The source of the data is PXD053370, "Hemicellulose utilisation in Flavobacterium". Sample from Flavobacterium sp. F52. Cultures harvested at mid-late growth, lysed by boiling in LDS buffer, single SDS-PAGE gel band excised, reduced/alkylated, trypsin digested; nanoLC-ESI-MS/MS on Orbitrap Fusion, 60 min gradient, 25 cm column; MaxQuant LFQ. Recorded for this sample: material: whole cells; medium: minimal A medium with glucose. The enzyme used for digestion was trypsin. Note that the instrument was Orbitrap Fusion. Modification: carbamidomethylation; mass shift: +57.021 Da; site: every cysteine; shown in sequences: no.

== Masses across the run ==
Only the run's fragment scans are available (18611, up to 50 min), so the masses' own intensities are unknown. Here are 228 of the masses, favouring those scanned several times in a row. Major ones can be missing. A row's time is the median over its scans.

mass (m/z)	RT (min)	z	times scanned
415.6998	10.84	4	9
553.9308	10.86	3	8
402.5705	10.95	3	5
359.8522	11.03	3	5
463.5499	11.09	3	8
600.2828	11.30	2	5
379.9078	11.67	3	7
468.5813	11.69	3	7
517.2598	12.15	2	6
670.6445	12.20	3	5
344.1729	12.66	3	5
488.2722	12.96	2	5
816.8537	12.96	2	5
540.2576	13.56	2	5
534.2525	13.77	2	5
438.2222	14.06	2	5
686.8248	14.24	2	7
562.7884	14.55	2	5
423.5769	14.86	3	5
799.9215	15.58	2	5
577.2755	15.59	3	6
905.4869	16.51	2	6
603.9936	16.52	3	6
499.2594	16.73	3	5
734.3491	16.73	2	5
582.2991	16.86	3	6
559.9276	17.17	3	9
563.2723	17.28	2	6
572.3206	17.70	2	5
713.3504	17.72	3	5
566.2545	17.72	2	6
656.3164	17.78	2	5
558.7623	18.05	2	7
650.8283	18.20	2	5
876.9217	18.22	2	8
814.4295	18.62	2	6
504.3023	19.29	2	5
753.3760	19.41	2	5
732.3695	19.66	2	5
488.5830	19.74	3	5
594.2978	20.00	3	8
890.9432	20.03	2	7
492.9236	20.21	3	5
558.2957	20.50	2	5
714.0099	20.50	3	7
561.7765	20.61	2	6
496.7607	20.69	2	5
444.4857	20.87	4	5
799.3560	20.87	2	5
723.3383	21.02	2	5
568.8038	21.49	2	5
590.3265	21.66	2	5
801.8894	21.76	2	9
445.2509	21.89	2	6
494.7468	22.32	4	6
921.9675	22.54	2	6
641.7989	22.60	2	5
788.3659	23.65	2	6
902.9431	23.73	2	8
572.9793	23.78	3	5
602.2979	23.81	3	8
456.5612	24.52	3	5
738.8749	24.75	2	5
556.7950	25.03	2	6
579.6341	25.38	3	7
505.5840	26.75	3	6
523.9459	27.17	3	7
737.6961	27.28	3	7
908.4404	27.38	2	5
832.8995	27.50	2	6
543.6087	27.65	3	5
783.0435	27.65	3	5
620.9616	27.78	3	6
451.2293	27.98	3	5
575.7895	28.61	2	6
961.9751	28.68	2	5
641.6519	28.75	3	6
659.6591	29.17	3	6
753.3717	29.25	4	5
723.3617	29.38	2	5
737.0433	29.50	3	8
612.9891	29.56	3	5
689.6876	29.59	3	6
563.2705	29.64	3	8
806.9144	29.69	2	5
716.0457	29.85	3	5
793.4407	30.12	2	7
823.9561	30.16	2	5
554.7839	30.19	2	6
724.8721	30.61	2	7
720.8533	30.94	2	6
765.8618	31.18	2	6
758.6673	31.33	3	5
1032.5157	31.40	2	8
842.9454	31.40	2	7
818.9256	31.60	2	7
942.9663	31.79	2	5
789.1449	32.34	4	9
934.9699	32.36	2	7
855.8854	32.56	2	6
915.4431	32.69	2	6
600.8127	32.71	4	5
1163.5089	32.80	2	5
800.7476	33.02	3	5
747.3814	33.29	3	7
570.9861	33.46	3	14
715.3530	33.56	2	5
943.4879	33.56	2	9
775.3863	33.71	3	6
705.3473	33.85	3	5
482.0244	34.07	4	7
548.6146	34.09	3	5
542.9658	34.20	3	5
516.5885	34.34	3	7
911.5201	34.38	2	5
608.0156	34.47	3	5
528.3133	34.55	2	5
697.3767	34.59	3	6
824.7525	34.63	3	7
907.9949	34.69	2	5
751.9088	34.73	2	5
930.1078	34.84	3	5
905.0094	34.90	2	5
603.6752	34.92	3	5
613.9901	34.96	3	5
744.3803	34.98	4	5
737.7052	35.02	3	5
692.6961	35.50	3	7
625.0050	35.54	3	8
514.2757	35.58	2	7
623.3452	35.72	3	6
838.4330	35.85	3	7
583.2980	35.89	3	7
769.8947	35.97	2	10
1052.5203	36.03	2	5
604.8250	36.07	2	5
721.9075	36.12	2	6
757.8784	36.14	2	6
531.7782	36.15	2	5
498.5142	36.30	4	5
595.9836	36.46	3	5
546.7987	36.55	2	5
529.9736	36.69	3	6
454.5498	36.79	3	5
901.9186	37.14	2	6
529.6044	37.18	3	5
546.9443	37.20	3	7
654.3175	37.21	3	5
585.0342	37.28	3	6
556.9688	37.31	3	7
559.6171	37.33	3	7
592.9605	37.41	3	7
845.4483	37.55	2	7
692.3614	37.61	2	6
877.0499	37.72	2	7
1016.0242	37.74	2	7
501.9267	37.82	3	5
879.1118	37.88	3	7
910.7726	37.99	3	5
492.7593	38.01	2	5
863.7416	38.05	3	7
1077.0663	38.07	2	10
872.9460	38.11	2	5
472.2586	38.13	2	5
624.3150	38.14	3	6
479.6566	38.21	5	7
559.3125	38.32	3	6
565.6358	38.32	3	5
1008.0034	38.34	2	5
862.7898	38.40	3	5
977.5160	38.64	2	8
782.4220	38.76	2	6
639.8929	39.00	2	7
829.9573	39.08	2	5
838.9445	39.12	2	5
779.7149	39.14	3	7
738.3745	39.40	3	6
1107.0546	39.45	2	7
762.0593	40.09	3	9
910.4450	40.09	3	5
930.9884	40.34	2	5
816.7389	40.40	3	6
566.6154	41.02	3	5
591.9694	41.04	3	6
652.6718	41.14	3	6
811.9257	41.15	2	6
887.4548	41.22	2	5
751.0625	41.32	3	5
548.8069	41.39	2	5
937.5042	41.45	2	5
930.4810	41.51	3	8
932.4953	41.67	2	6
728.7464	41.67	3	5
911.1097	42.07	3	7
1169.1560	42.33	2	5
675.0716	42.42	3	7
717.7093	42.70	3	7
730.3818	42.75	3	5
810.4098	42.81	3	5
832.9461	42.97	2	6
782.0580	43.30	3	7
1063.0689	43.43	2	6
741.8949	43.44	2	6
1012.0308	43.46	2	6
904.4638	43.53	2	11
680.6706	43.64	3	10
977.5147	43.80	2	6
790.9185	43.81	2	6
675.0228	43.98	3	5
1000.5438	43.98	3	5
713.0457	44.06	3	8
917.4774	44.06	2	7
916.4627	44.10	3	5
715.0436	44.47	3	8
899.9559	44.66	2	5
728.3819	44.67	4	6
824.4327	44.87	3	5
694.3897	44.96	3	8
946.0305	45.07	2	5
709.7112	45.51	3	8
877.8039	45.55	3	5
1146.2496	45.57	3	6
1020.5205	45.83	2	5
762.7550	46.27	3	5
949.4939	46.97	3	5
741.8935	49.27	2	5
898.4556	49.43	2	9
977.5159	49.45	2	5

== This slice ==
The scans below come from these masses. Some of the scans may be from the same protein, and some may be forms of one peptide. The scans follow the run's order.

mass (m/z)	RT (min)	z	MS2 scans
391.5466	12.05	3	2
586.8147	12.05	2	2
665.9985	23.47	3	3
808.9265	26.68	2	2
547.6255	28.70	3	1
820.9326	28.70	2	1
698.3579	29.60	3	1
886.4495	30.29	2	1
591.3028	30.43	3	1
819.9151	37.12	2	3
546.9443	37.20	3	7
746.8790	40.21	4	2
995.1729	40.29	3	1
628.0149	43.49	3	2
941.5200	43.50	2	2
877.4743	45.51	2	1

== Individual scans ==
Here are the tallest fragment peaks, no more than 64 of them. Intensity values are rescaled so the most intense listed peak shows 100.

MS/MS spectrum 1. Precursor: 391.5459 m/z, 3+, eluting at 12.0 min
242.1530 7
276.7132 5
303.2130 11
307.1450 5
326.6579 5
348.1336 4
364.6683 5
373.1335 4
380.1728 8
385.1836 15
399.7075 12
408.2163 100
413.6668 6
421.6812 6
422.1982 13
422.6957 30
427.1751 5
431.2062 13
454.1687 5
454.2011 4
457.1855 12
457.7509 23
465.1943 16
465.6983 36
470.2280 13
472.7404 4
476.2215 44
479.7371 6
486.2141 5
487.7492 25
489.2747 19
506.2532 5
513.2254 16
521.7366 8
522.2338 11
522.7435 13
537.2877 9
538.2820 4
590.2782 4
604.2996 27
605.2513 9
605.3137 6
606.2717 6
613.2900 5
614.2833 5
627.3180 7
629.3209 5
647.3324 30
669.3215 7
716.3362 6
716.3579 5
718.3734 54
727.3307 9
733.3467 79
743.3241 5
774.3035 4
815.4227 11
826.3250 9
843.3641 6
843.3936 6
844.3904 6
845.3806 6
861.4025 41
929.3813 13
Sequences that fit:
1. VVIQEDGERK (0.99)
Peak identities:
242.1530 7 n/a
276.7132 5 n/a
303.2130 11 y2
307.1450 5 n/a
326.6579 5 n/a
348.1336 4 n/a
364.6683 5 n/a
373.1335 4 int QED
380.1728 8 n/a
385.1836 15 n/a
399.7075 12 n/a
408.2163 100 n/a
413.6668 6 n/a
421.6812 6 n/a
422.1982 13 y7-H2O(2+)
422.6957 30 y7-NH3(2+)
427.1751 5 n/a
431.2062 13 y7(2+)
454.1687 5 n/a
454.2011 4 n/a
457.1855 12 n/a
457.7509 23 n/a
465.1943 16 n/a
465.6983 36 n/a
470.2280 13 n/a
472.7404 4 n/a
476.2215 44 n/a
479.7371 6 n/a
486.2141 5 n/a
487.7492 25 y8(2+)
489.2747 19 y4
506.2532 5 n/a
513.2254 16 n/a
521.7366 8 n/a
522.2338 11 n/a
522.7435 13 n/a
537.2877 9 y9(2+)
538.2820 4 n/a
590.2782 4 n/a
604.2996 27 y5
605.2513 9 n/a
605.3137 6 n/a
606.2717 6 n/a
613.2900 5 n/a
614.2833 5 n/a
627.3180 7 n/a
629.3209 5 n/a
647.3324 30 n/a
669.3215 7 n/a
716.3362 6 n/a
716.3579 5 n/a
718.3734 54 n/a
727.3307 9 n/a
733.3467 79 y6
743.3241 5 n/a
774.3035 4 n/a
815.4227 11 n/a
826.3250 9 n/a
843.3641 6 n/a
843.3936 6 y7-H2O
844.3904 6 y7-NH3
845.3806 6 n/a
861.4025 41 y7
929.3813 13 n/a

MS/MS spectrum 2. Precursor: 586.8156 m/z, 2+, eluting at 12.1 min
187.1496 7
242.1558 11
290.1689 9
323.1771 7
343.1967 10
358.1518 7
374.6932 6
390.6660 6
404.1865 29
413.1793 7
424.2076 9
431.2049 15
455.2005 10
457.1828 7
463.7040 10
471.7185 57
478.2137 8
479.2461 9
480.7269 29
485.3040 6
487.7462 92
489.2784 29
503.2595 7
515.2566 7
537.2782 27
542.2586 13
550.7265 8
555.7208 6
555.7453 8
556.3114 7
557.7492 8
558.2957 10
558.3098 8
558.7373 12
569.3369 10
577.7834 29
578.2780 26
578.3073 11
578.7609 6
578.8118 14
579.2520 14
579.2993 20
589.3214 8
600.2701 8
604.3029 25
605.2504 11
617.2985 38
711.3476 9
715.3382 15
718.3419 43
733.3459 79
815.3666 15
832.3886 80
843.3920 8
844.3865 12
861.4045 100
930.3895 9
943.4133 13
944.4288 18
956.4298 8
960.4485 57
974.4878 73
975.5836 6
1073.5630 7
The same neutral mass as scan 1, at another charge and at about the same time. The peaks in common include scan 1's y4, y5, y6, y7, y7(2+), y8(2+) and y9(2+).
Sequences that fit:
1. VVIQEDGERK (0.99)
Peak identities:
187.1496 7 n/a
242.1558 11 n/a
290.1689 9 n/a
323.1771 7 n/a
343.1967 10 n/a
358.1518 7 n/a
374.6932 6 n/a
390.6660 6 n/a
404.1865 29 n/a
413.1793 7 n/a
424.2076 9 n/a
431.2049 15 y7(2+)
455.2005 10 n/a
457.1828 7 n/a
463.7040 10 n/a
471.7185 57 n/a
478.2137 8 n/a
479.2461 9 n/a
480.7269 29 n/a
485.3040 6 n/a
487.7462 92 y8(2+)
489.2784 29 y4
503.2595 7 n/a
515.2566 7 n/a
537.2782 27 y9(2+)
542.2586 13 n/a
550.7265 8 n/a
555.7208 6 n/a
555.7453 8 n/a
556.3114 7 n/a
557.7492 8 n/a
558.2957 10 n/a
558.3098 8 n/a
558.7373 12 n/a
569.3369 10 b5
577.7834 29 n/a
578.2780 26 n/a
578.3073 11 p-NH3(2+)
578.7609 6 n/a
578.8118 14 p-NH3(2+) iso1
579.2520 14 n/a
579.2993 20 n/a
589.3214 8 n/a
600.2701 8 n/a
604.3029 25 y5
605.2504 11 n/a
617.2985 38 n/a
711.3476 9 n/a
715.3382 15 y6-H2O
718.3419 43 n/a
733.3459 79 y6
815.3666 15 n/a
832.3886 80 n/a
843.3920 8 y7-H2O
844.3865 12 y7-NH3
861.4045 100 y7
930.3895 9 n/a
943.4133 13 n/a
944.4288 18 n/a
956.4298 8 n/a
960.4485 57 n/a
974.4878 73 y8
975.5836 6 n/a
1073.5630 7 y9

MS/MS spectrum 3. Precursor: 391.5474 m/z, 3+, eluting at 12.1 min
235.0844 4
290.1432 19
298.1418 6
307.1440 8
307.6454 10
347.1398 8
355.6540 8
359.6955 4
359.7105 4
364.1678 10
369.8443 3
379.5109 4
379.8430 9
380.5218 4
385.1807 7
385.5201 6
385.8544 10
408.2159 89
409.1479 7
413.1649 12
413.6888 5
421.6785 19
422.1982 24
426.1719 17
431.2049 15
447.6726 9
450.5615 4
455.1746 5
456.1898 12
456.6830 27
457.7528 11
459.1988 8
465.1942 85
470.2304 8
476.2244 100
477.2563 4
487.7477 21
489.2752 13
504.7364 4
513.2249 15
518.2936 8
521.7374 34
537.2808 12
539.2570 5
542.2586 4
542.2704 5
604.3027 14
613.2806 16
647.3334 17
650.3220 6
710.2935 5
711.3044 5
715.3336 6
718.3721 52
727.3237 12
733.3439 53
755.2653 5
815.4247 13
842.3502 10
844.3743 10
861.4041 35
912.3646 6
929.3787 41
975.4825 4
The same neutral mass as scan 2, in a different charge state and at about the same time. The peaks in common include scan 2's y4, y5, y6, y7, y7(2+), y8(2+) and y9(2+).
Sequences that fit:
1. VVIQEDGERK (0.99)
Peak identities:
235.0844 4 n/a
290.1432 19 n/a
298.1418 6 n/a
307.1440 8 n/a
307.6454 10 n/a
347.1398 8 n/a
355.6540 8 n/a
359.6955 4 n/a
359.7105 4 n/a
364.1678 10 n/a
369.8443 3 n/a
379.5109 4 n/a
379.8430 9 n/a
380.5218 4 n/a
385.1807 7 n/a
385.5201 6 n/a
385.8544 10 n/a
408.2159 89 n/a
409.1479 7 n/a
413.1649 12 n/a
413.6888 5 n/a
421.6785 19 n/a
422.1982 24 y7-H2O(2+)
426.1719 17 n/a
431.2049 15 y7(2+)
447.6726 9 n/a
450.5615 4 n/a
455.1746 5 n/a
456.1898 12 n/a
456.6830 27 n/a
457.7528 11 n/a
459.1988 8 n/a
465.1942 85 n/a
470.2304 8 n/a
476.2244 100 n/a
477.2563 4 n/a
487.7477 21 y8(2+)
489.2752 13 y4
504.7364 4 n/a
513.2249 15 n/a
518.2936 8 n/a
521.7374 34 n/a
537.2808 12 y9(2+)
539.2570 5 n/a
542.2586 4 n/a
542.2704 5 n/a
604.3027 14 y5
613.2806 16 n/a
647.3334 17 n/a
650.3220 6 n/a
710.2935 5 n/a
711.3044 5 n/a
715.3336 6 y6-H2O
718.3721 52 n/a
727.3237 12 n/a
733.3439 53 y6
755.2653 5 n/a
815.4247 13 n/a
842.3502 10 n/a
844.3743 10 y7-NH3
861.4041 35 y7
912.3646 6 n/a
929.3787 41 n/a
975.4825 4 n/a

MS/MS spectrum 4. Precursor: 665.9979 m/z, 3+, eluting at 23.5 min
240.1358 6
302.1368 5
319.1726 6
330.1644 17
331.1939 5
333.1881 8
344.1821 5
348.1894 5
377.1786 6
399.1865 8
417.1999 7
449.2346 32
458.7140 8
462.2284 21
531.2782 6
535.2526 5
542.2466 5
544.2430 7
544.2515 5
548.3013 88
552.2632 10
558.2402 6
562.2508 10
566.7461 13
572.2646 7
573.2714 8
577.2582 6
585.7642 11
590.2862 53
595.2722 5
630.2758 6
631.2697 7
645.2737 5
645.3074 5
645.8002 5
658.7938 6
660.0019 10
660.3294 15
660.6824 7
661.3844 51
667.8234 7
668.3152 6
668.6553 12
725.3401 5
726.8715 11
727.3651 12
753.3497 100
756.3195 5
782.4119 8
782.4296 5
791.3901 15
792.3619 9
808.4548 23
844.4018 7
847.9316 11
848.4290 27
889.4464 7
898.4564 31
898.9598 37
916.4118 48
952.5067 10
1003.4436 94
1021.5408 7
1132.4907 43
Sequences that fit:
1. AETIDKQEDGTFIVTSNK (0.95)
Peak identities:
240.1358 6 n/a
302.1368 5 b3
319.1726 6 n/a
330.1644 17 n/a
331.1939 5 y6(2+)
333.1881 8 n/a
344.1821 5 int ETI
348.1894 5 y3
377.1786 6 n/a
399.1865 8 n/a
417.1999 7 n/a
449.2346 32 y4
458.7140 8 n/a
462.2284 21 n/a
531.2782 6 y5-NH3
535.2526 5 b10-H2O(2+)
542.2466 5 n/a
544.2430 7 n/a
544.2515 5 b10(2+)
548.3013 88 y5
552.2632 10 n/a
558.2402 6 n/a
562.2508 10 n/a
566.7461 13 n/a
572.2646 7 n/a
573.2714 8 n/a
577.2582 6 n/a
585.7642 11 b11-H2O(2+)
590.2862 53 n/a
595.2722 5 n/a
630.2758 6 n/a
631.2697 7 n/a
645.2737 5 n/a
645.3074 5 n/a
645.8002 5 n/a
658.7938 6 n/a
660.0019 10 p-H2O(3+)
660.3294 15 p-NH3(3+)
660.6824 7 n/a
661.3844 51 y6
667.8234 7 n/a
668.3152 6 b12(2+)
668.6553 12 n/a
725.3401 5 n/a
726.8715 11 n/a
727.3651 12 n/a
753.3497 100 n/a
756.3195 5 n/a
782.4119 8 n/a
782.4296 5 n/a
791.3901 15 y14(2+)
792.3619 9 n/a
808.4548 23 y7
844.4018 7 n/a
847.9316 11 y15(2+)
848.4290 27 n/a
889.4464 7 y16-H2O(2+)
898.4564 31 y16(2+)
898.9598 37 y16(2+) iso1
916.4118 48 n/a
952.5067 10 n/a
1003.4436 94 n/a
1021.5408 7 n/a
1132.4907 43 n/a
Likely interfering peptide: SLESYYQETGR (2+), giving b3 at 330.1644 | y3 at 333.1881 | b4 at 417.1999 | y4 at 462.2284 | y5 at 590.2862 | y6 at 753.3497 | y7 at 916.4118 | y8 at 1003.4436 | y9 at 1132.4907

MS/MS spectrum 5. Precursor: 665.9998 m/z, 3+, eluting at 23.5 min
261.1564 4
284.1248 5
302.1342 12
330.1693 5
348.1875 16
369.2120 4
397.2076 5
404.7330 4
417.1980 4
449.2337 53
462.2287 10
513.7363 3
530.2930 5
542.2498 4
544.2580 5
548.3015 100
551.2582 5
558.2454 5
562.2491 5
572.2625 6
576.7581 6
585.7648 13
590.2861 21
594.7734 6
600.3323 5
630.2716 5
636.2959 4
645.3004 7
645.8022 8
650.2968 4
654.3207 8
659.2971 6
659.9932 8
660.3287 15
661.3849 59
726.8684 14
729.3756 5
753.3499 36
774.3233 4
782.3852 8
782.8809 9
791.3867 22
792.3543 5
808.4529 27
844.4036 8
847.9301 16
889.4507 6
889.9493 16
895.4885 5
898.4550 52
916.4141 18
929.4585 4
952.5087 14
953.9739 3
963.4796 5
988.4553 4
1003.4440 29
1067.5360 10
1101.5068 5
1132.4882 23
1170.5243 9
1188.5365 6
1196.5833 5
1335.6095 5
The same precursor as scan 4 and at about the same time. Shared peaks include that scan's y3, y4, y5, y6, y7, y14(2+), y15(2+) and y16(2+).
Sequences that fit:
1. AETIDKQEDGTFIVTSNK (0.98)
Peak identities:
261.1564 4 y2
284.1248 5 b3-H2O
302.1342 12 b3
330.1693 5 n/a
348.1875 16 y3
369.2120 4 n/a
397.2076 5 b4-H2O
404.7330 4 y7(2+)
417.1980 4 n/a
449.2337 53 y4
462.2287 10 n/a
513.7363 3 n/a
530.2930 5 y5-H2O
542.2498 4 n/a
544.2580 5 b10(2+)
548.3015 100 y5
551.2582 5 n/a
558.2454 5 n/a
562.2491 5 n/a
572.2625 6 n/a
576.7581 6 n/a
585.7648 13 b11-H2O(2+)
590.2861 21 n/a
594.7734 6 b11(2+)
600.3323 5 n/a
630.2716 5 n/a
636.2959 4 n/a
645.3004 7 n/a
645.8022 8 n/a
650.2968 4 n/a
654.3207 8 n/a
659.2971 6 b12-H2O(2+)
659.9932 8 p-H2O(3+)
660.3287 15 p-NH3(3+)
661.3849 59 y6
726.8684 14 n/a
729.3756 5 n/a
753.3499 36 n/a
774.3233 4 n/a
782.3852 8 y14-H2O(2+)
782.8809 9 y14-NH3(2+)
791.3867 22 y14(2+)
792.3543 5 n/a
808.4529 27 y7
844.4036 8 n/a
847.9301 16 y15(2+)
889.4507 6 y16-H2O(2+)
889.9493 16 y16-NH3(2+)
895.4885 5 n/a
898.4550 52 y16(2+)
916.4141 18 n/a
929.4585 4 n/a
952.5087 14 n/a
953.9739 3 y17-H2O(2+)
963.4796 5 n/a
988.4553 4 n/a
1003.4440 29 n/a
1067.5360 10 n/a
1101.5068 5 n/a
1132.4882 23 n/a
1170.5243 9 b11-H2O
1188.5365 6 b11
1196.5833 5 n/a
1335.6095 5 b12
Likely interfering peptide: SLESYYQETGR (2+), giving b4 at 417.1980 | y4 at 462.2287 | y5 at 590.2861 | y6 at 753.3499 | y7 at 916.4141 | y8 at 1003.4440 | y9 at 1132.4882

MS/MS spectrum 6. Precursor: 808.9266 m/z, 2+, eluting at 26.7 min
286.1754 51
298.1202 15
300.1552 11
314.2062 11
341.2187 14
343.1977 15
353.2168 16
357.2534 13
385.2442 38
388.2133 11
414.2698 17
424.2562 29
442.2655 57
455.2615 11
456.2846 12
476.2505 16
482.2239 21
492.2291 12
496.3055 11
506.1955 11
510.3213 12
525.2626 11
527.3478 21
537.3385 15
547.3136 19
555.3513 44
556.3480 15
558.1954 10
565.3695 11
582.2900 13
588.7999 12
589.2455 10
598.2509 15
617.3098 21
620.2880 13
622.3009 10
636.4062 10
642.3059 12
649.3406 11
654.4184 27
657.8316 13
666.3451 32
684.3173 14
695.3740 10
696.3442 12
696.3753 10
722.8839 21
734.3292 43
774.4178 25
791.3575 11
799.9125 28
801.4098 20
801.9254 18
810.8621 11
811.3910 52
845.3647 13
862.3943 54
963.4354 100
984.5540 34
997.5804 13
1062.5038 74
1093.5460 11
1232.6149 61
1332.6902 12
Sequences that fit:
1. TAIVGIVTQNQSEEK (0.99)
Peak identities:
286.1754 51 b3
298.1202 15 n/a
300.1552 11 n/a
314.2062 11 int IVT
341.2187 14 int AIVG
343.1977 15 n/a
353.2168 16 n/a
357.2534 13 n/a
385.2442 38 b4
388.2133 11 n/a
414.2698 17 a5
424.2562 29 b5-H2O
442.2655 57 b5
455.2615 11 n/a
456.2846 12 n/a
476.2505 16 n/a
482.2239 21 y8(2+)
492.2291 12 y4
496.3055 11 n/a
506.1955 11 n/a
510.3213 12 n/a
525.2626 11 n/a
527.3478 21 n/a
537.3385 15 b6-H2O
547.3136 19 n/a
555.3513 44 b6
556.3480 15 n/a
558.1954 10 n/a
565.3695 11 n/a
582.2900 13 n/a
588.7999 12 n/a
589.2455 10 n/a
598.2509 15 n/a
617.3098 21 n/a
620.2880 13 y5
622.3009 10 n/a
636.4062 10 b7-H2O
642.3059 12 n/a
649.3406 11 n/a
654.4184 27 b7
657.8316 13 y12-NH3(2+)
666.3451 32 y12(2+)
684.3173 14 n/a
695.3740 10 n/a
696.3442 12 n/a
696.3753 10 n/a
722.8839 21 y13(2+)
734.3292 43 y6
774.4178 25 n/a
791.3575 11 n/a
799.9125 28 n/a
801.4098 20 n/a
801.9254 18 n/a
810.8621 11 n/a
811.3910 52 n/a
845.3647 13 y7-NH3
862.3943 54 y7
963.4354 100 y8
984.5540 34 n/a
997.5804 13 n/a
1062.5038 74 y9
1093.5460 11 n/a
1232.6149 61 y11
1332.6902 12 n/a

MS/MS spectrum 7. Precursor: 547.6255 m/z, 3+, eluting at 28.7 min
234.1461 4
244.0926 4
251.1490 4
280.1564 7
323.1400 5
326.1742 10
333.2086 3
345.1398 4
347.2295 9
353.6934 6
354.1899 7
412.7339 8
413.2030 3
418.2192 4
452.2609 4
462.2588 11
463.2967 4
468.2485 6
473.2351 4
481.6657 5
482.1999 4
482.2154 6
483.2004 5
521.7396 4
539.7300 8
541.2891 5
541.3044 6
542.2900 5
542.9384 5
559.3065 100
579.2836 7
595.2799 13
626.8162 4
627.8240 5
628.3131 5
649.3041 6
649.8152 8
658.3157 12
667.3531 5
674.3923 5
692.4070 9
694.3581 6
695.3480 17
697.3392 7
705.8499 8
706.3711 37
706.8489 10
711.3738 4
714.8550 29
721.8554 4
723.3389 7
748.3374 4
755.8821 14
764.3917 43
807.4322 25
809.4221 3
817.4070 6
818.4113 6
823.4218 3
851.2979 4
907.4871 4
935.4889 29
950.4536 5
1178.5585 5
Sequences that fit:
1. IVLHTQDQFPDISK (0.99)
Peak identities:
234.1461 4 y2
244.0926 4 int QD
251.1490 4 int LH
280.1564 7 y5(2+)
323.1400 5 n/a
326.1742 10 n/a
333.2086 3 n/a
345.1398 4 int TQD
347.2295 9 y3
353.6934 6 y6(2+)
354.1899 7 n/a
412.7339 8 n/a
413.2030 3 int PDIS
418.2192 4 n/a
452.2609 4 n/a
462.2588 11 y4
463.2967 4 b4
468.2485 6 b8(2+)
473.2351 4 int FPDI
481.6657 5 n/a
482.1999 4 int HTQD
482.2154 6 n/a
483.2004 5 n/a
521.7396 4 n/a
539.7300 8 n/a
541.2891 5 n/a
541.3044 6 n/a
542.2900 5 n/a
542.9384 5 n/a
559.3065 100 y5
579.2836 7 n/a
595.2799 13 n/a
626.8162 4 n/a
627.8240 5 n/a
628.3131 5 n/a
649.3041 6 y11-H2O(2+)
649.8152 8 n/a
658.3157 12 y11(2+)
667.3531 5 n/a
674.3923 5 b6-H2O
692.4070 9 b6
694.3581 6 n/a
695.3480 17 n/a
697.3392 7 n/a
705.8499 8 y12-H2O(2+)
706.3711 37 y6
706.8489 10 n/a
711.3738 4 n/a
714.8550 29 y12(2+)
721.8554 4 n/a
723.3389 7 n/a
748.3374 4 n/a
755.8821 14 y13-NH3(2+)
764.3917 43 y13(2+)
807.4322 25 b7
809.4221 3 n/a
817.4070 6 y7-NH3
818.4113 6 n/a
823.4218 3 n/a
851.2979 4 n/a
907.4871 4 n/a
935.4889 29 b8
950.4536 5 n/a
1178.5585 5 y10

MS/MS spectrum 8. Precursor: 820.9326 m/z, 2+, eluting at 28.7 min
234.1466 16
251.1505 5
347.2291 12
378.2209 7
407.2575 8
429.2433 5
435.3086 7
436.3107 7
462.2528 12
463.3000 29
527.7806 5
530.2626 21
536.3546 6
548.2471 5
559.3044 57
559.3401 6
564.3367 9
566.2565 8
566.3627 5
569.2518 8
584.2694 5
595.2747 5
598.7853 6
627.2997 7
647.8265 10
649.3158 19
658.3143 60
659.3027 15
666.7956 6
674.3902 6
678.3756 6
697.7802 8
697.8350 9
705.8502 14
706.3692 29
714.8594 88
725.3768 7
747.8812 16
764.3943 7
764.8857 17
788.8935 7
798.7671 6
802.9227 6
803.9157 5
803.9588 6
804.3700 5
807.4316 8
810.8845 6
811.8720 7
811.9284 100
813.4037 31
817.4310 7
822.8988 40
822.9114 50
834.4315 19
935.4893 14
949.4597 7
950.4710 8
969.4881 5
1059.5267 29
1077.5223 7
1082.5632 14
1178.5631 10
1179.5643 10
The same neutral mass as scan 7, in a different charge state and at about the same time. Shared peaks include that scan's y3, y4, y5, y6, y10, y11(2+), y12(2+) and y13(2+).
Sequences that fit:
1. IVLHTQDQFPDISK (0.99)
Peak identities:
234.1466 16 y2
251.1505 5 int LH
347.2291 12 y3
378.2209 7 n/a
407.2575 8 n/a
429.2433 5 n/a
435.3086 7 a4
436.3107 7 n/a
462.2528 12 y4
463.3000 29 b4
527.7806 5 n/a
530.2626 21 y9-H2O(2+)
536.3546 6 n/a
548.2471 5 n/a
559.3044 57 y5
559.3401 6 n/a
564.3367 9 n/a
566.2565 8 n/a
566.3627 5 n/a
569.2518 8 n/a
584.2694 5 n/a
595.2747 5 n/a
598.7853 6 n/a
627.2997 7 n/a
647.8265 10 b11(2+)
649.3158 19 y11-H2O(2+)
658.3143 60 y11(2+)
659.3027 15 n/a
666.7956 6 n/a
674.3902 6 b6-H2O
678.3756 6 n/a
697.7802 8 n/a
697.8350 9 n/a
705.8502 14 y12-H2O(2+)
706.3692 29 y6
714.8594 88 y12(2+)
725.3768 7 n/a
747.8812 16 b13(2+)
764.3943 7 y13(2+)
764.8857 17 n/a
788.8935 7 n/a
798.7671 6 n/a
802.9227 6 n/a
803.9157 5 n/a
803.9588 6 n/a
804.3700 5 n/a
807.4316 8 b7
810.8845 6 n/a
811.8720 7 n/a
811.9284 100 p-H2O(2+)
813.4037 31 n/a
817.4310 7 n/a
822.8988 40 n/a
822.9114 50 n/a
834.4315 19 y7
935.4893 14 b8
949.4597 7 y8
950.4710 8 y8 iso1
969.4881 5 n/a
1059.5267 29 y9-H2O
1077.5223 7 y9
1082.5632 14 b9
1178.5631 10 y10
1179.5643 10 y10 iso1

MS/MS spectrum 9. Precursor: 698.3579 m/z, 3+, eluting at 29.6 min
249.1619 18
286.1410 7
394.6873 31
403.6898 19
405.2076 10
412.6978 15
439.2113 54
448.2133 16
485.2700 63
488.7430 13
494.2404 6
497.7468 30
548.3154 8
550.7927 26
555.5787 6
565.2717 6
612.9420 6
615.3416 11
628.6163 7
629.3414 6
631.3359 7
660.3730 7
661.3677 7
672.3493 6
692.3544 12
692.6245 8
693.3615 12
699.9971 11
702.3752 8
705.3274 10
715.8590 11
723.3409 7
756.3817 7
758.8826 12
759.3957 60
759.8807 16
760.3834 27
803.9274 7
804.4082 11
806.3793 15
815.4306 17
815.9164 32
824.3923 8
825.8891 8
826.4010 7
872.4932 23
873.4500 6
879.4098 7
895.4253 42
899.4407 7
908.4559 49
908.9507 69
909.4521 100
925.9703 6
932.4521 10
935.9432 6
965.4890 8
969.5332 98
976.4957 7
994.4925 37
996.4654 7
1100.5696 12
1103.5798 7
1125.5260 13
Sequences that fit: not identified

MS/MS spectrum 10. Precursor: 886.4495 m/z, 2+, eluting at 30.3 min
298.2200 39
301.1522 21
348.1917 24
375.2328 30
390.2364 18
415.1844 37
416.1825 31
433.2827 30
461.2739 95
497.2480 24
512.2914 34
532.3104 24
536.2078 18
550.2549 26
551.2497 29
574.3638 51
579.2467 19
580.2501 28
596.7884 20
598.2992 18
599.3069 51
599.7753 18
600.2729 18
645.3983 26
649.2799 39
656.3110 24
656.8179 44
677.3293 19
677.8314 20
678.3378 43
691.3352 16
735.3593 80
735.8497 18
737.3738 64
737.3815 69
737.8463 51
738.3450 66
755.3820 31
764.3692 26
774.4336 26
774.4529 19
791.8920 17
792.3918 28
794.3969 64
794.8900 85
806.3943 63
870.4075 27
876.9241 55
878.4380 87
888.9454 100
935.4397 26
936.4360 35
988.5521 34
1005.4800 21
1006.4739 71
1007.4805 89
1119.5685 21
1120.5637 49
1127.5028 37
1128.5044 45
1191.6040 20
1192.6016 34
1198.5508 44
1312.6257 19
Sequences that fit:
1. ALLYLAEQDENHISR (0.99)
Peak identities:
298.2200 39 n/a
301.1522 21 n/a
348.1917 24 int YLA
375.2328 30 y3
390.2364 18 int LLY
415.1844 37 n/a
416.1825 31 n/a
433.2827 30 a4
461.2739 95 b4
497.2480 24 n/a
512.2914 34 y4
532.3104 24 n/a
536.2078 18 n/a
550.2549 26 n/a
551.2497 29 n/a
574.3638 51 b5
579.2467 19 n/a
580.2501 28 n/a
596.7884 20 n/a
598.2992 18 n/a
599.3069 51 n/a
599.7753 18 y10(2+)
600.2729 18 y10(2+) iso1
645.3983 26 b6
649.2799 39 n/a
656.3110 24 y11(2+)
656.8179 44 n/a
677.3293 19 n/a
677.8314 20 n/a
678.3378 43 n/a
691.3352 16 n/a
735.3593 80 n/a
735.8497 18 n/a
737.3738 64 y6-H2O
737.3815 69 n/a
737.8463 51 y12(2+)
738.3450 66 y6-NH3
755.3820 31 y6
764.3692 26 n/a
774.4336 26 b7
774.4529 19 n/a
791.8920 17 n/a
792.3918 28 n/a
794.3969 64 y13(2+)
794.8900 85 n/a
806.3943 63 n/a
870.4075 27 y7
876.9241 55 n/a
878.4380 87 n/a
888.9454 100 n/a
935.4397 26 n/a
936.4360 35 n/a
988.5521 34 n/a
1005.4800 21 n/a
1006.4739 71 n/a
1007.4805 89 n/a
1119.5685 21 n/a
1120.5637 49 n/a
1127.5028 37 y9
1128.5044 45 y9 iso1
1191.6040 20 n/a
1192.6016 34 n/a
1198.5508 44 y10
1312.6257 19 n/a

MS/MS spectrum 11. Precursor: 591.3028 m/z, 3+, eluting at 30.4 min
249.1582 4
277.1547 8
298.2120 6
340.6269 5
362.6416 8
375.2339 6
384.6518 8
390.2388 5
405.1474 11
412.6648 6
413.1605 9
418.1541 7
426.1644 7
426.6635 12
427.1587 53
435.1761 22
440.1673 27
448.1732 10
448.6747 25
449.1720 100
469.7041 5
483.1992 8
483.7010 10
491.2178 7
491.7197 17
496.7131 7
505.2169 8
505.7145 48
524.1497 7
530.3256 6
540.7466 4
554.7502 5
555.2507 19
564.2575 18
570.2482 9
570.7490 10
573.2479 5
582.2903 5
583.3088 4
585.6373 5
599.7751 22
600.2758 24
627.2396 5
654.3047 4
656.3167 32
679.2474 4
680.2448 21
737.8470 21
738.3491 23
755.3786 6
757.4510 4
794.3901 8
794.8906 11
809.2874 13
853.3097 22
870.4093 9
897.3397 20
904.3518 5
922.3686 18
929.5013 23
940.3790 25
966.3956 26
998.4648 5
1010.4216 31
The same neutral mass as scan 10, at another charge and at about the same time. The peaks in common include that scan's y3, y6, y7, y10(2+), y11(2+), y12(2+) and y13(2+).
Sequences that fit:
1. ALLYLAEQDENHISR (0.99)
Peak identities:
249.1582 4 n/a
277.1547 8 n/a
298.2120 6 b3
340.6269 5 n/a
362.6416 8 n/a
375.2339 6 y3
384.6518 8 n/a
390.2388 5 int LLY
405.1474 11 n/a
412.6648 6 n/a
413.1605 9 n/a
418.1541 7 n/a
426.1644 7 n/a
426.6635 12 n/a
427.1587 53 n/a
435.1761 22 n/a
440.1673 27 n/a
448.1732 10 n/a
448.6747 25 n/a
449.1720 100 n/a
469.7041 5 n/a
483.1992 8 n/a
483.7010 10 n/a
491.2178 7 y8-NH3(2+)
491.7197 17 n/a
496.7131 7 n/a
505.2169 8 n/a
505.7145 48 n/a
524.1497 7 n/a
530.3256 6 n/a
540.7466 4 n/a
554.7502 5 n/a
555.2507 19 y9-H2O(2+)
564.2575 18 y9(2+)
570.2482 9 n/a
570.7490 10 n/a
573.2479 5 n/a
582.2903 5 n/a
583.3088 4 n/a
585.6373 5 n/a
599.7751 22 y10(2+)
600.2758 24 y10(2+) iso1
627.2396 5 n/a
654.3047 4 n/a
656.3167 32 y11(2+)
679.2474 4 n/a
680.2448 21 n/a
737.8470 21 y12(2+)
738.3491 23 y6-NH3
755.3786 6 y6
757.4510 4 n/a
794.3901 8 y13(2+)
794.8906 11 y13(2+) iso1
809.2874 13 n/a
853.3097 22 n/a
870.4093 9 y7
897.3397 20 n/a
904.3518 5 n/a
922.3686 18 n/a
929.5013 23 n/a
940.3790 25 n/a
966.3956 26 n/a
998.4648 5 y8
1010.4216 31 n/a

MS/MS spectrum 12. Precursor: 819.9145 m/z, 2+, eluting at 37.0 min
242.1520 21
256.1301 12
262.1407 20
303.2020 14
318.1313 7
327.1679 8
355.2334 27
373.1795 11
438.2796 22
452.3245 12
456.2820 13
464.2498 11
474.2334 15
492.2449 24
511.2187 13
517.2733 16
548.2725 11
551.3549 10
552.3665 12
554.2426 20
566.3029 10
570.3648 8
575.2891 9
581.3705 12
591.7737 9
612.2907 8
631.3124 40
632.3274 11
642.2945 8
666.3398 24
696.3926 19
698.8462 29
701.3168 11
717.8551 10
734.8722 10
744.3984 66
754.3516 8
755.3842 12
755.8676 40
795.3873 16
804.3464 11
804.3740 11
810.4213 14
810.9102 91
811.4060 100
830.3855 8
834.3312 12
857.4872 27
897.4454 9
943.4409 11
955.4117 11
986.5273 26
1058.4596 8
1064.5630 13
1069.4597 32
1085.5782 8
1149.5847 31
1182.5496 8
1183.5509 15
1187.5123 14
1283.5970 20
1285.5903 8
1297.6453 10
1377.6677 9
Sequences that fit:
1. KPLIEDIEFYEDK (0.95)
Peak identities:
242.1520 21 n/a
256.1301 12 n/a
262.1407 20 y2
303.2020 14 n/a
318.1313 7 n/a
327.1679 8 n/a
355.2334 27 n/a
373.1795 11 n/a
438.2796 22 n/a
452.3245 12 b4
456.2820 13 n/a
464.2498 11 n/a
474.2334 15 n/a
492.2449 24 n/a
511.2187 13 n/a
517.2733 16 n/a
548.2725 11 n/a
551.3549 10 n/a
552.3665 12 n/a
554.2426 20 y4
566.3029 10 n/a
570.3648 8 n/a
575.2891 9 n/a
581.3705 12 b5
591.7737 9 n/a
612.2907 8 n/a
631.3124 40 n/a
632.3274 11 n/a
642.2945 8 y10-NH3(2+)
666.3398 24 n/a
696.3926 19 b6
698.8462 29 n/a
701.3168 11 y5
717.8551 10 n/a
734.8722 10 n/a
744.3984 66 n/a
754.3516 8 n/a
755.3842 12 n/a
755.8676 40 y12(2+)
795.3873 16 n/a
804.3464 11 n/a
804.3740 11 n/a
810.4213 14 n/a
810.9102 91 p-H2O(2+)
811.4060 100 p-NH3(2+)
830.3855 8 n/a
834.3312 12 n/a
857.4872 27 n/a
897.4454 9 n/a
943.4409 11 y7
955.4117 11 n/a
986.5273 26 n/a
1058.4596 8 y8
1064.5630 13 n/a
1069.4597 32 n/a
1085.5782 8 b9
1149.5847 31 n/a
1182.5496 8 n/a
1183.5509 15 n/a
1187.5123 14 y9
1283.5970 20 n/a
1285.5903 8 n/a
1297.6453 10 n/a
1377.6677 9 b11
Likely interfering peptide: GAIITLNCETDFVGK (2+), giving b3 at 242.1520 | y3 at 303.2020 | b4 at 355.2334 | b5 at 456.2820 | y7 at 795.3873 | y9 at 1069.4597 | y10 at 1182.5496 | y11 at 1283.5970

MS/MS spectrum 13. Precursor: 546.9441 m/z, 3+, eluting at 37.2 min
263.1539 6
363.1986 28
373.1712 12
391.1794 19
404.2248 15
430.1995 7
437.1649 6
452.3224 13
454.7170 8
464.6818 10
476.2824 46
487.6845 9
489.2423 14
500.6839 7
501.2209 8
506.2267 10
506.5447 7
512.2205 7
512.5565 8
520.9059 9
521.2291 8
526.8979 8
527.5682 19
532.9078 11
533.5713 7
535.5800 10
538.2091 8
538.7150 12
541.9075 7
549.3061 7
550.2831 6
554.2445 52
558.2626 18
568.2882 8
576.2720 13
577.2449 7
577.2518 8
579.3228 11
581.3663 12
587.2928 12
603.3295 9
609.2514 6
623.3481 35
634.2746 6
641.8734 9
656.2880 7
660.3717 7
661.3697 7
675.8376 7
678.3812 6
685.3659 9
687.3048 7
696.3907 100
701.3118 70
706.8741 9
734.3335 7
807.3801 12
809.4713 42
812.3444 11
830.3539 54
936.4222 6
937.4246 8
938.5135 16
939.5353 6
Same neutral mass as scan 12, at another charge and at about the same time. Shared peaks include scan 12's b4, b5, b6, y4 and y5.
Sequences that fit:
1. KPLIEDIEFYEDK (0.99)
Peak identities:
263.1539 6 n/a
363.1986 28 n/a
373.1712 12 y3-H2O
391.1794 19 y3
404.2248 15 n/a
430.1995 7 n/a
437.1649 6 n/a
452.3224 13 b4
454.7170 8 n/a
464.6818 10 n/a
476.2824 46 n/a
487.6845 9 n/a
489.2423 14 n/a
500.6839 7 n/a
501.2209 8 n/a
506.2267 10 n/a
506.5447 7 n/a
512.2205 7 n/a
512.5565 8 n/a
520.9059 9 n/a
521.2291 8 n/a
526.8979 8 n/a
527.5682 19 n/a
532.9078 11 n/a
533.5713 7 n/a
535.5800 10 n/a
538.2091 8 n/a
538.7150 12 n/a
541.9075 7 n/a
549.3061 7 n/a
550.2831 6 n/a
554.2445 52 y4
558.2626 18 n/a
568.2882 8 n/a
576.2720 13 n/a
577.2449 7 n/a
577.2518 8 n/a
579.3228 11 n/a
581.3663 12 b5
587.2928 12 n/a
603.3295 9 n/a
609.2514 6 n/a
623.3481 35 n/a
634.2746 6 n/a
641.8734 9 n/a
656.2880 7 n/a
660.3717 7 n/a
661.3697 7 n/a
675.8376 7 n/a
678.3812 6 b6-H2O
685.3659 9 n/a
687.3048 7 n/a
696.3907 100 b6
701.3118 70 y5
706.8741 9 n/a
734.3335 7 n/a
807.3801 12 n/a
809.4713 42 b7
812.3444 11 y6-H2O
830.3539 54 y6
936.4222 6 n/a
937.4246 8 n/a
938.5135 16 b8
939.5353 6 n/a

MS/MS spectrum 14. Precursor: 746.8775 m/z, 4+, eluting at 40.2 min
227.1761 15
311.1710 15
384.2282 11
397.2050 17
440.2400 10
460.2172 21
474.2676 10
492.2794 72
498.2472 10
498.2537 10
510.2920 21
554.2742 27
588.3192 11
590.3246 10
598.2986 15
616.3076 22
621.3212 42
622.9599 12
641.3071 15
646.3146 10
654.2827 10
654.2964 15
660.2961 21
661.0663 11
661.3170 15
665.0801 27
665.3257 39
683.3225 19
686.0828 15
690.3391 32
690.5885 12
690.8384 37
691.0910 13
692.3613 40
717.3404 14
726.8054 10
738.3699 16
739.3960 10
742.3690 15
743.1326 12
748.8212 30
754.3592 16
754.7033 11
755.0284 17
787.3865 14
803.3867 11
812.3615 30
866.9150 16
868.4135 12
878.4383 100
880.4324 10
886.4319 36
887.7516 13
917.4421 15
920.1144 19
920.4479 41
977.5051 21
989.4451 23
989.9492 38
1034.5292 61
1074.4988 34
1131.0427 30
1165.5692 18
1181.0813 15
Sequences that fit:
1. LITPAEVIGIN(+0.98)GAEHVESLDIEENGAHR (0.85)
2. something unlisted (0.15)
Peak identities:
227.1761 15 b2
311.1710 15 n/a
384.2282 11 n/a
397.2050 17 int PAEV
440.2400 10 y4
460.2172 21 n/a
474.2676 10 n/a
492.2794 72 n/a
498.2472 10 n/a
498.2537 10 n/a
510.2920 21 int PAEVI
554.2742 27 y5
588.3192 11 n/a
590.3246 10 n/a
598.2986 15 n/a
616.3076 22 n/a
621.3212 42 n/a
622.9599 12 n/a
641.3071 15 n/a
646.3146 10 n/a
654.2827 10 n/a
654.2964 15 n/a
660.2961 21 n/a
661.0663 11 n/a
661.3170 15 n/a
665.0801 27 y25(4+)
665.3257 39 y25(4+) iso1
683.3225 19 y6
686.0828 15 n/a
690.3391 32 y26(4+)
690.5885 12 y26(4+) iso1
690.8384 37 y26(4+) iso2
691.0910 13 y26(4+) iso3
692.3613 40 n/a
717.3404 14 n/a
726.8054 10 n/a
738.3699 16 n/a
739.3960 10 n/a
742.3690 15 p-H2O(4+)
743.1326 12 n/a
748.8212 30 n/a
754.3592 16 y21(3+)
754.7033 11 n/a
755.0284 17 n/a
787.3865 14 y22(3+)
803.3867 11 y14(2+)
812.3615 30 y7
866.9150 16 n/a
868.4135 12 n/a
878.4383 100 n/a
880.4324 10 n/a
886.4319 36 y25(3+)
887.7516 13 n/a
917.4421 15 n/a
920.1144 19 y26(3+)
920.4479 41 y26(3+) iso1
977.5051 21 n/a
989.4451 23 y18(2+)
989.9492 38 y18(2+) iso1
1034.5292 61 n/a
1074.4988 34 y20(2+)
1131.0427 30 y21(2+)
1165.5692 18 n/a
1181.0813 15 n/a

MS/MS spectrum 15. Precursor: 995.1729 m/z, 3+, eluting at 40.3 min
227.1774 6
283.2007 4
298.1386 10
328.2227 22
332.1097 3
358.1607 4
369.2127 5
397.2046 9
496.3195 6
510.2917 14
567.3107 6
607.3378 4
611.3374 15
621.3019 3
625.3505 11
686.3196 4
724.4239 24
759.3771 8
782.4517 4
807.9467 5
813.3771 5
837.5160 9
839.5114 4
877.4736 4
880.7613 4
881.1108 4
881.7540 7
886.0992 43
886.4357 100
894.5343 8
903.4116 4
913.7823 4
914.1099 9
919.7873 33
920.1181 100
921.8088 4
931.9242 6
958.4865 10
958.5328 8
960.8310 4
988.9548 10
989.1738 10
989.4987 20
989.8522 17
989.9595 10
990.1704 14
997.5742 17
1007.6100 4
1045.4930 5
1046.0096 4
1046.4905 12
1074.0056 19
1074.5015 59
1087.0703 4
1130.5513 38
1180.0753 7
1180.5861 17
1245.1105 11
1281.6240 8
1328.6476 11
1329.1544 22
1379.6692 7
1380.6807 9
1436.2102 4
Relative to scan 14, this peptide measures about 0.98 Da lighter. Shared peaks include scan 14's b2. Moved by the same mass, divided by the ion's charge: that scan's y18(2+) to 988.9548, y20(2+) to 1074.0056, y21(2+) to 1130.5513, y25(3+) to 886.0992, y26(3+) to 919.7873.
Sequences that fit:
1. LITPAEVIGINGAEHVESLDIEENGAHR (0.90)
Peak identities:
227.1774 6 b2
283.2007 4 n/a
298.1386 10 int PAE
328.2227 22 b3
332.1097 3 n/a
358.1607 4 int DIE
369.2127 5 n/a
397.2046 9 int PAEV
496.3195 6 b5
510.2917 14 int PAEVI
567.3107 6 int PAEVIG
607.3378 4 b6-H2O
611.3374 15 n/a
621.3019 3 n/a
625.3505 11 b6
686.3196 4 n/a
724.4239 24 b7
759.3771 8 n/a
782.4517 4 n/a
807.9467 5 b16(2+)
813.3771 5 n/a
837.5160 9 b8
839.5114 4 n/a
877.4736 4 n/a
880.7613 4 n/a
881.1108 4 n/a
881.7540 7 n/a
886.0992 43 y25(3+)
886.4357 100 y25(3+) iso1
894.5343 8 b9
903.4116 4 y16(2+)
913.7823 4 n/a
914.1099 9 n/a
919.7873 33 y26(3+)
920.1181 100 y26(3+) iso1
921.8088 4 n/a
931.9242 6 y17(2+)
958.4865 10 n/a
958.5328 8 n/a
960.8310 4 n/a
988.9548 10 y18(2+)
989.1738 10 p-H2O(3+)
989.4987 20 p-NH3(3+)
989.8522 17 n/a
989.9595 10 n/a
990.1704 14 n/a
997.5742 17 n/a
1007.6100 4 b10
1045.4930 5 y19(2+)
1046.0096 4 n/a
1046.4905 12 n/a
1074.0056 19 y20(2+)
1074.5015 59 n/a
1087.0703 4 n/a
1130.5513 38 y21(2+)
1180.0753 7 y22(2+)
1180.5861 17 y22(2+) iso1
1245.1105 11 n/a
1281.6240 8 n/a
1328.6476 11 y25(2+)
1329.1544 22 y25(2+) iso1
1379.6692 7 n/a
1380.6807 9 n/a
1436.2102 4 n/a

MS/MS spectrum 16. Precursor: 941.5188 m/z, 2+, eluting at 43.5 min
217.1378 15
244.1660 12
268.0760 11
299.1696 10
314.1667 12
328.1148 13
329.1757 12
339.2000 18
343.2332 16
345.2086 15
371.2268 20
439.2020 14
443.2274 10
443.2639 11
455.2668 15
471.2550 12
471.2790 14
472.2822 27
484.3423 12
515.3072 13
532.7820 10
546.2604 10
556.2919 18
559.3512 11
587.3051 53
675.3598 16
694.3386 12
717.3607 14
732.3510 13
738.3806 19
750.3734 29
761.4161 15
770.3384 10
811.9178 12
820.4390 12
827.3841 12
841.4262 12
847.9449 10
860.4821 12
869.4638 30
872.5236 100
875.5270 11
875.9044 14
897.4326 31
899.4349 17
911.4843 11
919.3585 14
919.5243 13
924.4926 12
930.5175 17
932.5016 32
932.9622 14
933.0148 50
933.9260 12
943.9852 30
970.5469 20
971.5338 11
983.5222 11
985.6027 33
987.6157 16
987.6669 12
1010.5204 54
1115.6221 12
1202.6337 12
Sequences that fit:
1. KIETDYFIPLFGLTPK (0.99)
Peak identities:
217.1378 15 n/a
244.1660 12 y2
268.0760 11 n/a
299.1696 10 n/a
314.1667 12 n/a
328.1148 13 n/a
329.1757 12 n/a
339.2000 18 n/a
343.2332 16 a3
345.2086 15 y3
371.2268 20 b3
439.2020 14 n/a
443.2274 10 n/a
443.2639 11 n/a
455.2668 15 n/a
471.2550 12 n/a
471.2790 14 n/a
472.2822 27 b4
484.3423 12 n/a
515.3072 13 n/a
532.7820 10 n/a
546.2604 10 n/a
556.2919 18 n/a
559.3512 11 n/a
587.3051 53 b5
675.3598 16 b11-H2O(2+)
694.3386 12 n/a
717.3607 14 n/a
732.3510 13 b6-H2O
738.3806 19 n/a
750.3734 29 b6
761.4161 15 n/a
770.3384 10 n/a
811.9178 12 y14-H2O(2+)
820.4390 12 n/a
827.3841 12 n/a
841.4262 12 n/a
847.9449 10 n/a
860.4821 12 n/a
869.4638 30 n/a
872.5236 100 y8
875.5270 11 n/a
875.9044 14 n/a
897.4326 31 b7
899.4349 17 n/a
911.4843 11 n/a
919.3585 14 n/a
919.5243 13 n/a
924.4926 12 n/a
930.5175 17 n/a
932.5016 32 p-H2O(2+)
932.9622 14 n/a
933.0148 50 p-NH3(2+)
933.9260 12 n/a
943.9852 30 n/a
970.5469 20 n/a
971.5338 11 n/a
983.5222 11 n/a
985.6027 33 y9
987.6157 16 n/a
987.6669 12 n/a
1010.5204 54 b8
1115.6221 12 n/a
1202.6337 12 b10-H2O

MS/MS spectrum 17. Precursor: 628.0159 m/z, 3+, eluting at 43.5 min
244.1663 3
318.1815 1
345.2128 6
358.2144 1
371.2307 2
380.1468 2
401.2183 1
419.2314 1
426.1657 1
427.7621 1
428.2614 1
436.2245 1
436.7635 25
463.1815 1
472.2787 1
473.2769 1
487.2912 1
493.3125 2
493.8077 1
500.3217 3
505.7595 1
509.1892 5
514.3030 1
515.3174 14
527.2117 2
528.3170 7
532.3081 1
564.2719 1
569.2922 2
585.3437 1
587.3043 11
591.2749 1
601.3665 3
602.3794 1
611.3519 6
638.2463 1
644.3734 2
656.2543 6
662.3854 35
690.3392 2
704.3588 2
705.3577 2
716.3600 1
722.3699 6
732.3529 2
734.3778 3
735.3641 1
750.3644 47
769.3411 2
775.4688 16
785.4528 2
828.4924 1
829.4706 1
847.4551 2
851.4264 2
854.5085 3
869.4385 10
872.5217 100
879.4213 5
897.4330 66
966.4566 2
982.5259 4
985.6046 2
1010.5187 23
The same neutral mass as scan 16, at another charge and at about the same time. Recurring here: that scan's b5, b6, b7, b8, y2, y3, y8 and y9.
Sequences that fit:
1. KIETDYFIPLFGLTPK (0.99)
Peak identities:
244.1663 3 y2
318.1815 1 int LFG
345.2128 6 y3
358.2144 1 int FIP
371.2307 2 b3
380.1468 2 int TDY
401.2183 1 n/a
419.2314 1 n/a
426.1657 1 int DYF
427.7621 1 y8-H2O(2+)
428.2614 1 y8-H2O(2+) iso1
436.2245 1 n/a
436.7635 25 y8(2+)
463.1815 1 n/a
472.2787 1 b4
473.2769 1 n/a
487.2912 1 n/a
493.3125 2 y9(2+)
493.8077 1 n/a
500.3217 3 n/a
505.7595 1 b8(2+)
509.1892 5 int ETDY
514.3030 1 n/a
515.3174 14 y5
527.2117 2 int TDYF
528.3170 7 int PLFGL
532.3081 1 n/a
564.2719 1 n/a
569.2922 2 b5-H2O
585.3437 1 n/a
587.3043 11 b5
591.2749 1 n/a
601.3665 3 n/a
602.3794 1 n/a
611.3519 6 n/a
638.2463 1 n/a
644.3734 2 y6-H2O
656.2543 6 n/a
662.3854 35 y6
690.3392 2 n/a
704.3588 2 b12-NH3(2+)
705.3577 2 n/a
716.3600 1 n/a
722.3699 6 a6
732.3529 2 b6-H2O
734.3778 3 n/a
735.3641 1 n/a
750.3644 47 b6
769.3411 2 n/a
775.4688 16 y7
785.4528 2 n/a
828.4924 1 n/a
829.4706 1 n/a
847.4551 2 n/a
851.4264 2 n/a
854.5085 3 y8-H2O
869.4385 10 a7
872.5217 100 y8
879.4213 5 b7-H2O
897.4330 66 b7
966.4566 2 n/a
982.5259 4 a8
985.6046 2 y9
1010.5187 23 b8

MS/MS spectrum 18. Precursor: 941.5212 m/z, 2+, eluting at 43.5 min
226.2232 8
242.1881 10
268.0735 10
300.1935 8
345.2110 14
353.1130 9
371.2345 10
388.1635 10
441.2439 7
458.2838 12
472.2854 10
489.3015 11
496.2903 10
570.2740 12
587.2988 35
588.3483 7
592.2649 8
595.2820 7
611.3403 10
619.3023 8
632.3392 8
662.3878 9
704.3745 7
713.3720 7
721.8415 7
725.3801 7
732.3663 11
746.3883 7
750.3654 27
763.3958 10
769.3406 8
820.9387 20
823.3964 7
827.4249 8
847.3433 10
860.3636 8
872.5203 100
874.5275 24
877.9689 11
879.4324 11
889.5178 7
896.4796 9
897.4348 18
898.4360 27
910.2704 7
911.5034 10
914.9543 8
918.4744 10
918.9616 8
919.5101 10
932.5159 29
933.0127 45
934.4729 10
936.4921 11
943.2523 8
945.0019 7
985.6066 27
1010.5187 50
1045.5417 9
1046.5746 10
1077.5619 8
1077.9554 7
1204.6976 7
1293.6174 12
The same neutral mass as scan 17, in a different charge state and at about the same time. The peaks in common include that scan's b5, b6, b7, b8, y3, y6, y8 and y9.
Sequences that fit:
1. KIETDYFIPLFGLTPK (0.99)
Peak identities:
226.2232 8 n/a
242.1881 10 b2
268.0735 10 n/a
300.1935 8 n/a
345.2110 14 y3
353.1130 9 n/a
371.2345 10 b3
388.1635 10 n/a
441.2439 7 n/a
458.2838 12 n/a
472.2854 10 b4
489.3015 11 n/a
496.2903 10 n/a
570.2740 12 b5-NH3
587.2988 35 b5
588.3483 7 n/a
592.2649 8 n/a
595.2820 7 n/a
611.3403 10 n/a
619.3023 8 n/a
632.3392 8 n/a
662.3878 9 y6
704.3745 7 b12-NH3(2+)
713.3720 7 n/a
721.8415 7 n/a
725.3801 7 n/a
732.3663 11 b6-H2O
746.3883 7 n/a
750.3654 27 b6
763.3958 10 n/a
769.3406 8 n/a
820.9387 20 y14(2+)
823.3964 7 n/a
827.4249 8 n/a
847.3433 10 n/a
860.3636 8 n/a
872.5203 100 y8
874.5275 24 n/a
877.9689 11 n/a
879.4324 11 b7-H2O
889.5178 7 n/a
896.4796 9 n/a
897.4348 18 b7
898.4360 27 n/a
910.2704 7 n/a
911.5034 10 n/a
914.9543 8 n/a
918.4744 10 n/a
918.9616 8 n/a
919.5101 10 n/a
932.5159 29 p-H2O(2+)
933.0127 45 p-NH3(2+)
934.4729 10 n/a
936.4921 11 n/a
943.2523 8 n/a
945.0019 7 n/a
985.6066 27 y9
1010.5187 50 b8
1045.5417 9 n/a
1046.5746 10 n/a
1077.5619 8 n/a
1077.9554 7 n/a
1204.6976 7 n/a
1293.6174 12 n/a

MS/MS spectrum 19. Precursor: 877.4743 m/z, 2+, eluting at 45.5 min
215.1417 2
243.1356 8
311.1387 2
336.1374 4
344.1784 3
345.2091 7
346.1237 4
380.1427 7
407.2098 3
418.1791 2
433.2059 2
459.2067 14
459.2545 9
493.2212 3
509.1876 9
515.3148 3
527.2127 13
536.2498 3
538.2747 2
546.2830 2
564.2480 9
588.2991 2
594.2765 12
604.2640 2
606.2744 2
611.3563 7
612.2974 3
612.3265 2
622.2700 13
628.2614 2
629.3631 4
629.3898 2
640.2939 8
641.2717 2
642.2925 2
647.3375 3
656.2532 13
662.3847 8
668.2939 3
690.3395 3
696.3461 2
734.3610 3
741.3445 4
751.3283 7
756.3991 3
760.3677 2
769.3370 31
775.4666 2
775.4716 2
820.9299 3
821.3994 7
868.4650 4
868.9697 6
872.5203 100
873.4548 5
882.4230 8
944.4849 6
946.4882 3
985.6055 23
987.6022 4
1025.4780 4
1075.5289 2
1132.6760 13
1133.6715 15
Compared with scan 16, the neutral mass is about 128.09 Da lighter. Recurring here: that scan's y3, y8 and y9. Shifted by that mass: that scan's b3 to 243.1356 (b2 here), b5 to 459.2067 (b4 here), b6 to 622.2700 (b5 here), b7 to 769.3370 (b6 here), b8 to 882.4230 (b7 here).
Sequences that fit:
1. IETDYFIPLFGLTPK (0.99)
Peak identities:
215.1417 2 a2
243.1356 8 b2
311.1387 2 int YF
336.1374 4 n/a
344.1784 3 b3
345.2091 7 y3
346.1237 4 int ETD
380.1427 7 int TDY
407.2098 3 n/a
418.1791 2 n/a
433.2059 2 n/a
459.2067 14 b4
459.2545 9 n/a
493.2212 3 n/a
509.1876 9 int ETDY
515.3148 3 y5
527.2127 13 int TDYF
536.2498 3 n/a
538.2747 2 n/a
546.2830 2 n/a
564.2480 9 n/a
588.2991 2 n/a
594.2765 12 a5
604.2640 2 b5-H2O
606.2744 2 n/a
611.3563 7 n/a
612.2974 3 n/a
612.3265 2 n/a
622.2700 13 b5
628.2614 2 n/a
629.3631 4 int PLFGLT
629.3898 2 n/a
640.2939 8 n/a
641.2717 2 n/a
642.2925 2 n/a
647.3375 3 n/a
656.2532 13 n/a
662.3847 8 y6
668.2939 3 n/a
690.3395 3 n/a
696.3461 2 n/a
734.3610 3 n/a
741.3445 4 a6
751.3283 7 b6-H2O
756.3991 3 y13(2+)
760.3677 2 n/a
769.3370 31 b6
775.4666 2 n/a
775.4716 2 y7
820.9299 3 y14(2+)
821.3994 7 n/a
868.4650 4 p-H2O(2+)
868.9697 6 p-NH3(2+)
872.5203 100 y8
873.4548 5 n/a
882.4230 8 b7
944.4849 6 n/a
946.4882 3 n/a
985.6055 23 y9
987.6022 4 n/a
1025.4780 4 n/a
1075.5289 2 n/a
1132.6760 13 y10
1133.6715 15 y10 iso1

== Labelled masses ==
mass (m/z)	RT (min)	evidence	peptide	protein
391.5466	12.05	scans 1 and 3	VVIQEDGERK	-
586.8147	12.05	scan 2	VVIQEDGERK	-
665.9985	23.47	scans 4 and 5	AETIDKQEDGTFIVTSNK	a variant or close relative of Ferredoxin--NADP reductase (A0A444W374)
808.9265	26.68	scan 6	TAIVGIVTQNQSEEK	-
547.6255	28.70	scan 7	IVLHTQDQFPDISK	-
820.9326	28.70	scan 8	IVLHTQDQFPDISK	-
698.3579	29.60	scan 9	unknown	-
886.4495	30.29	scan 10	ALLYLAEQDENHISR	Transcriptional regulator, BadM/Rrf2 family (A0A444W118)
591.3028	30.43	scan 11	ALLYLAEQDENHISR	Transcriptional regulator, BadM/Rrf2 family (A0A444W118)
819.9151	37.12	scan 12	KPLIEDIEFYEDK	Ferredoxin--NADP reductase (A0A444W374)
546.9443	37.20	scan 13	KPLIEDIEFYEDK	Ferredoxin--NADP reductase (A0A444W374)
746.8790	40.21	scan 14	LITPAEVIGIN(+0.98)GAEHVESLDIEENGAHR	Ferredoxin--NADP reductase (A0A444W374)
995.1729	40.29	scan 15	LITPAEVIGINGAEHVESLDIEENGAHR	Ferredoxin--NADP reductase (A0A444W374)
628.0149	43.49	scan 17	KIETDYFIPLFGLTPK	a variant or close relative of Ferredoxin--NADP reductase (A0A444W374)
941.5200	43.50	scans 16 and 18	KIETDYFIPLFGLTPK	a variant or close relative of Ferredoxin--NADP reductase (A0A444W374)
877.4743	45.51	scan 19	IETDYFIPLFGLTPK	a variant or close relative of Ferredoxin--NADP reductase (A0A444W374)

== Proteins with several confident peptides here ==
- Scans 4, 5, 12, 13, 14, 15, 16, 17, 18 and 19: 5 peptides of Ferredoxin--NADP reductase (NU08_1107, A0A444W374, Flavobacterium anhuiense) or of its close relatives.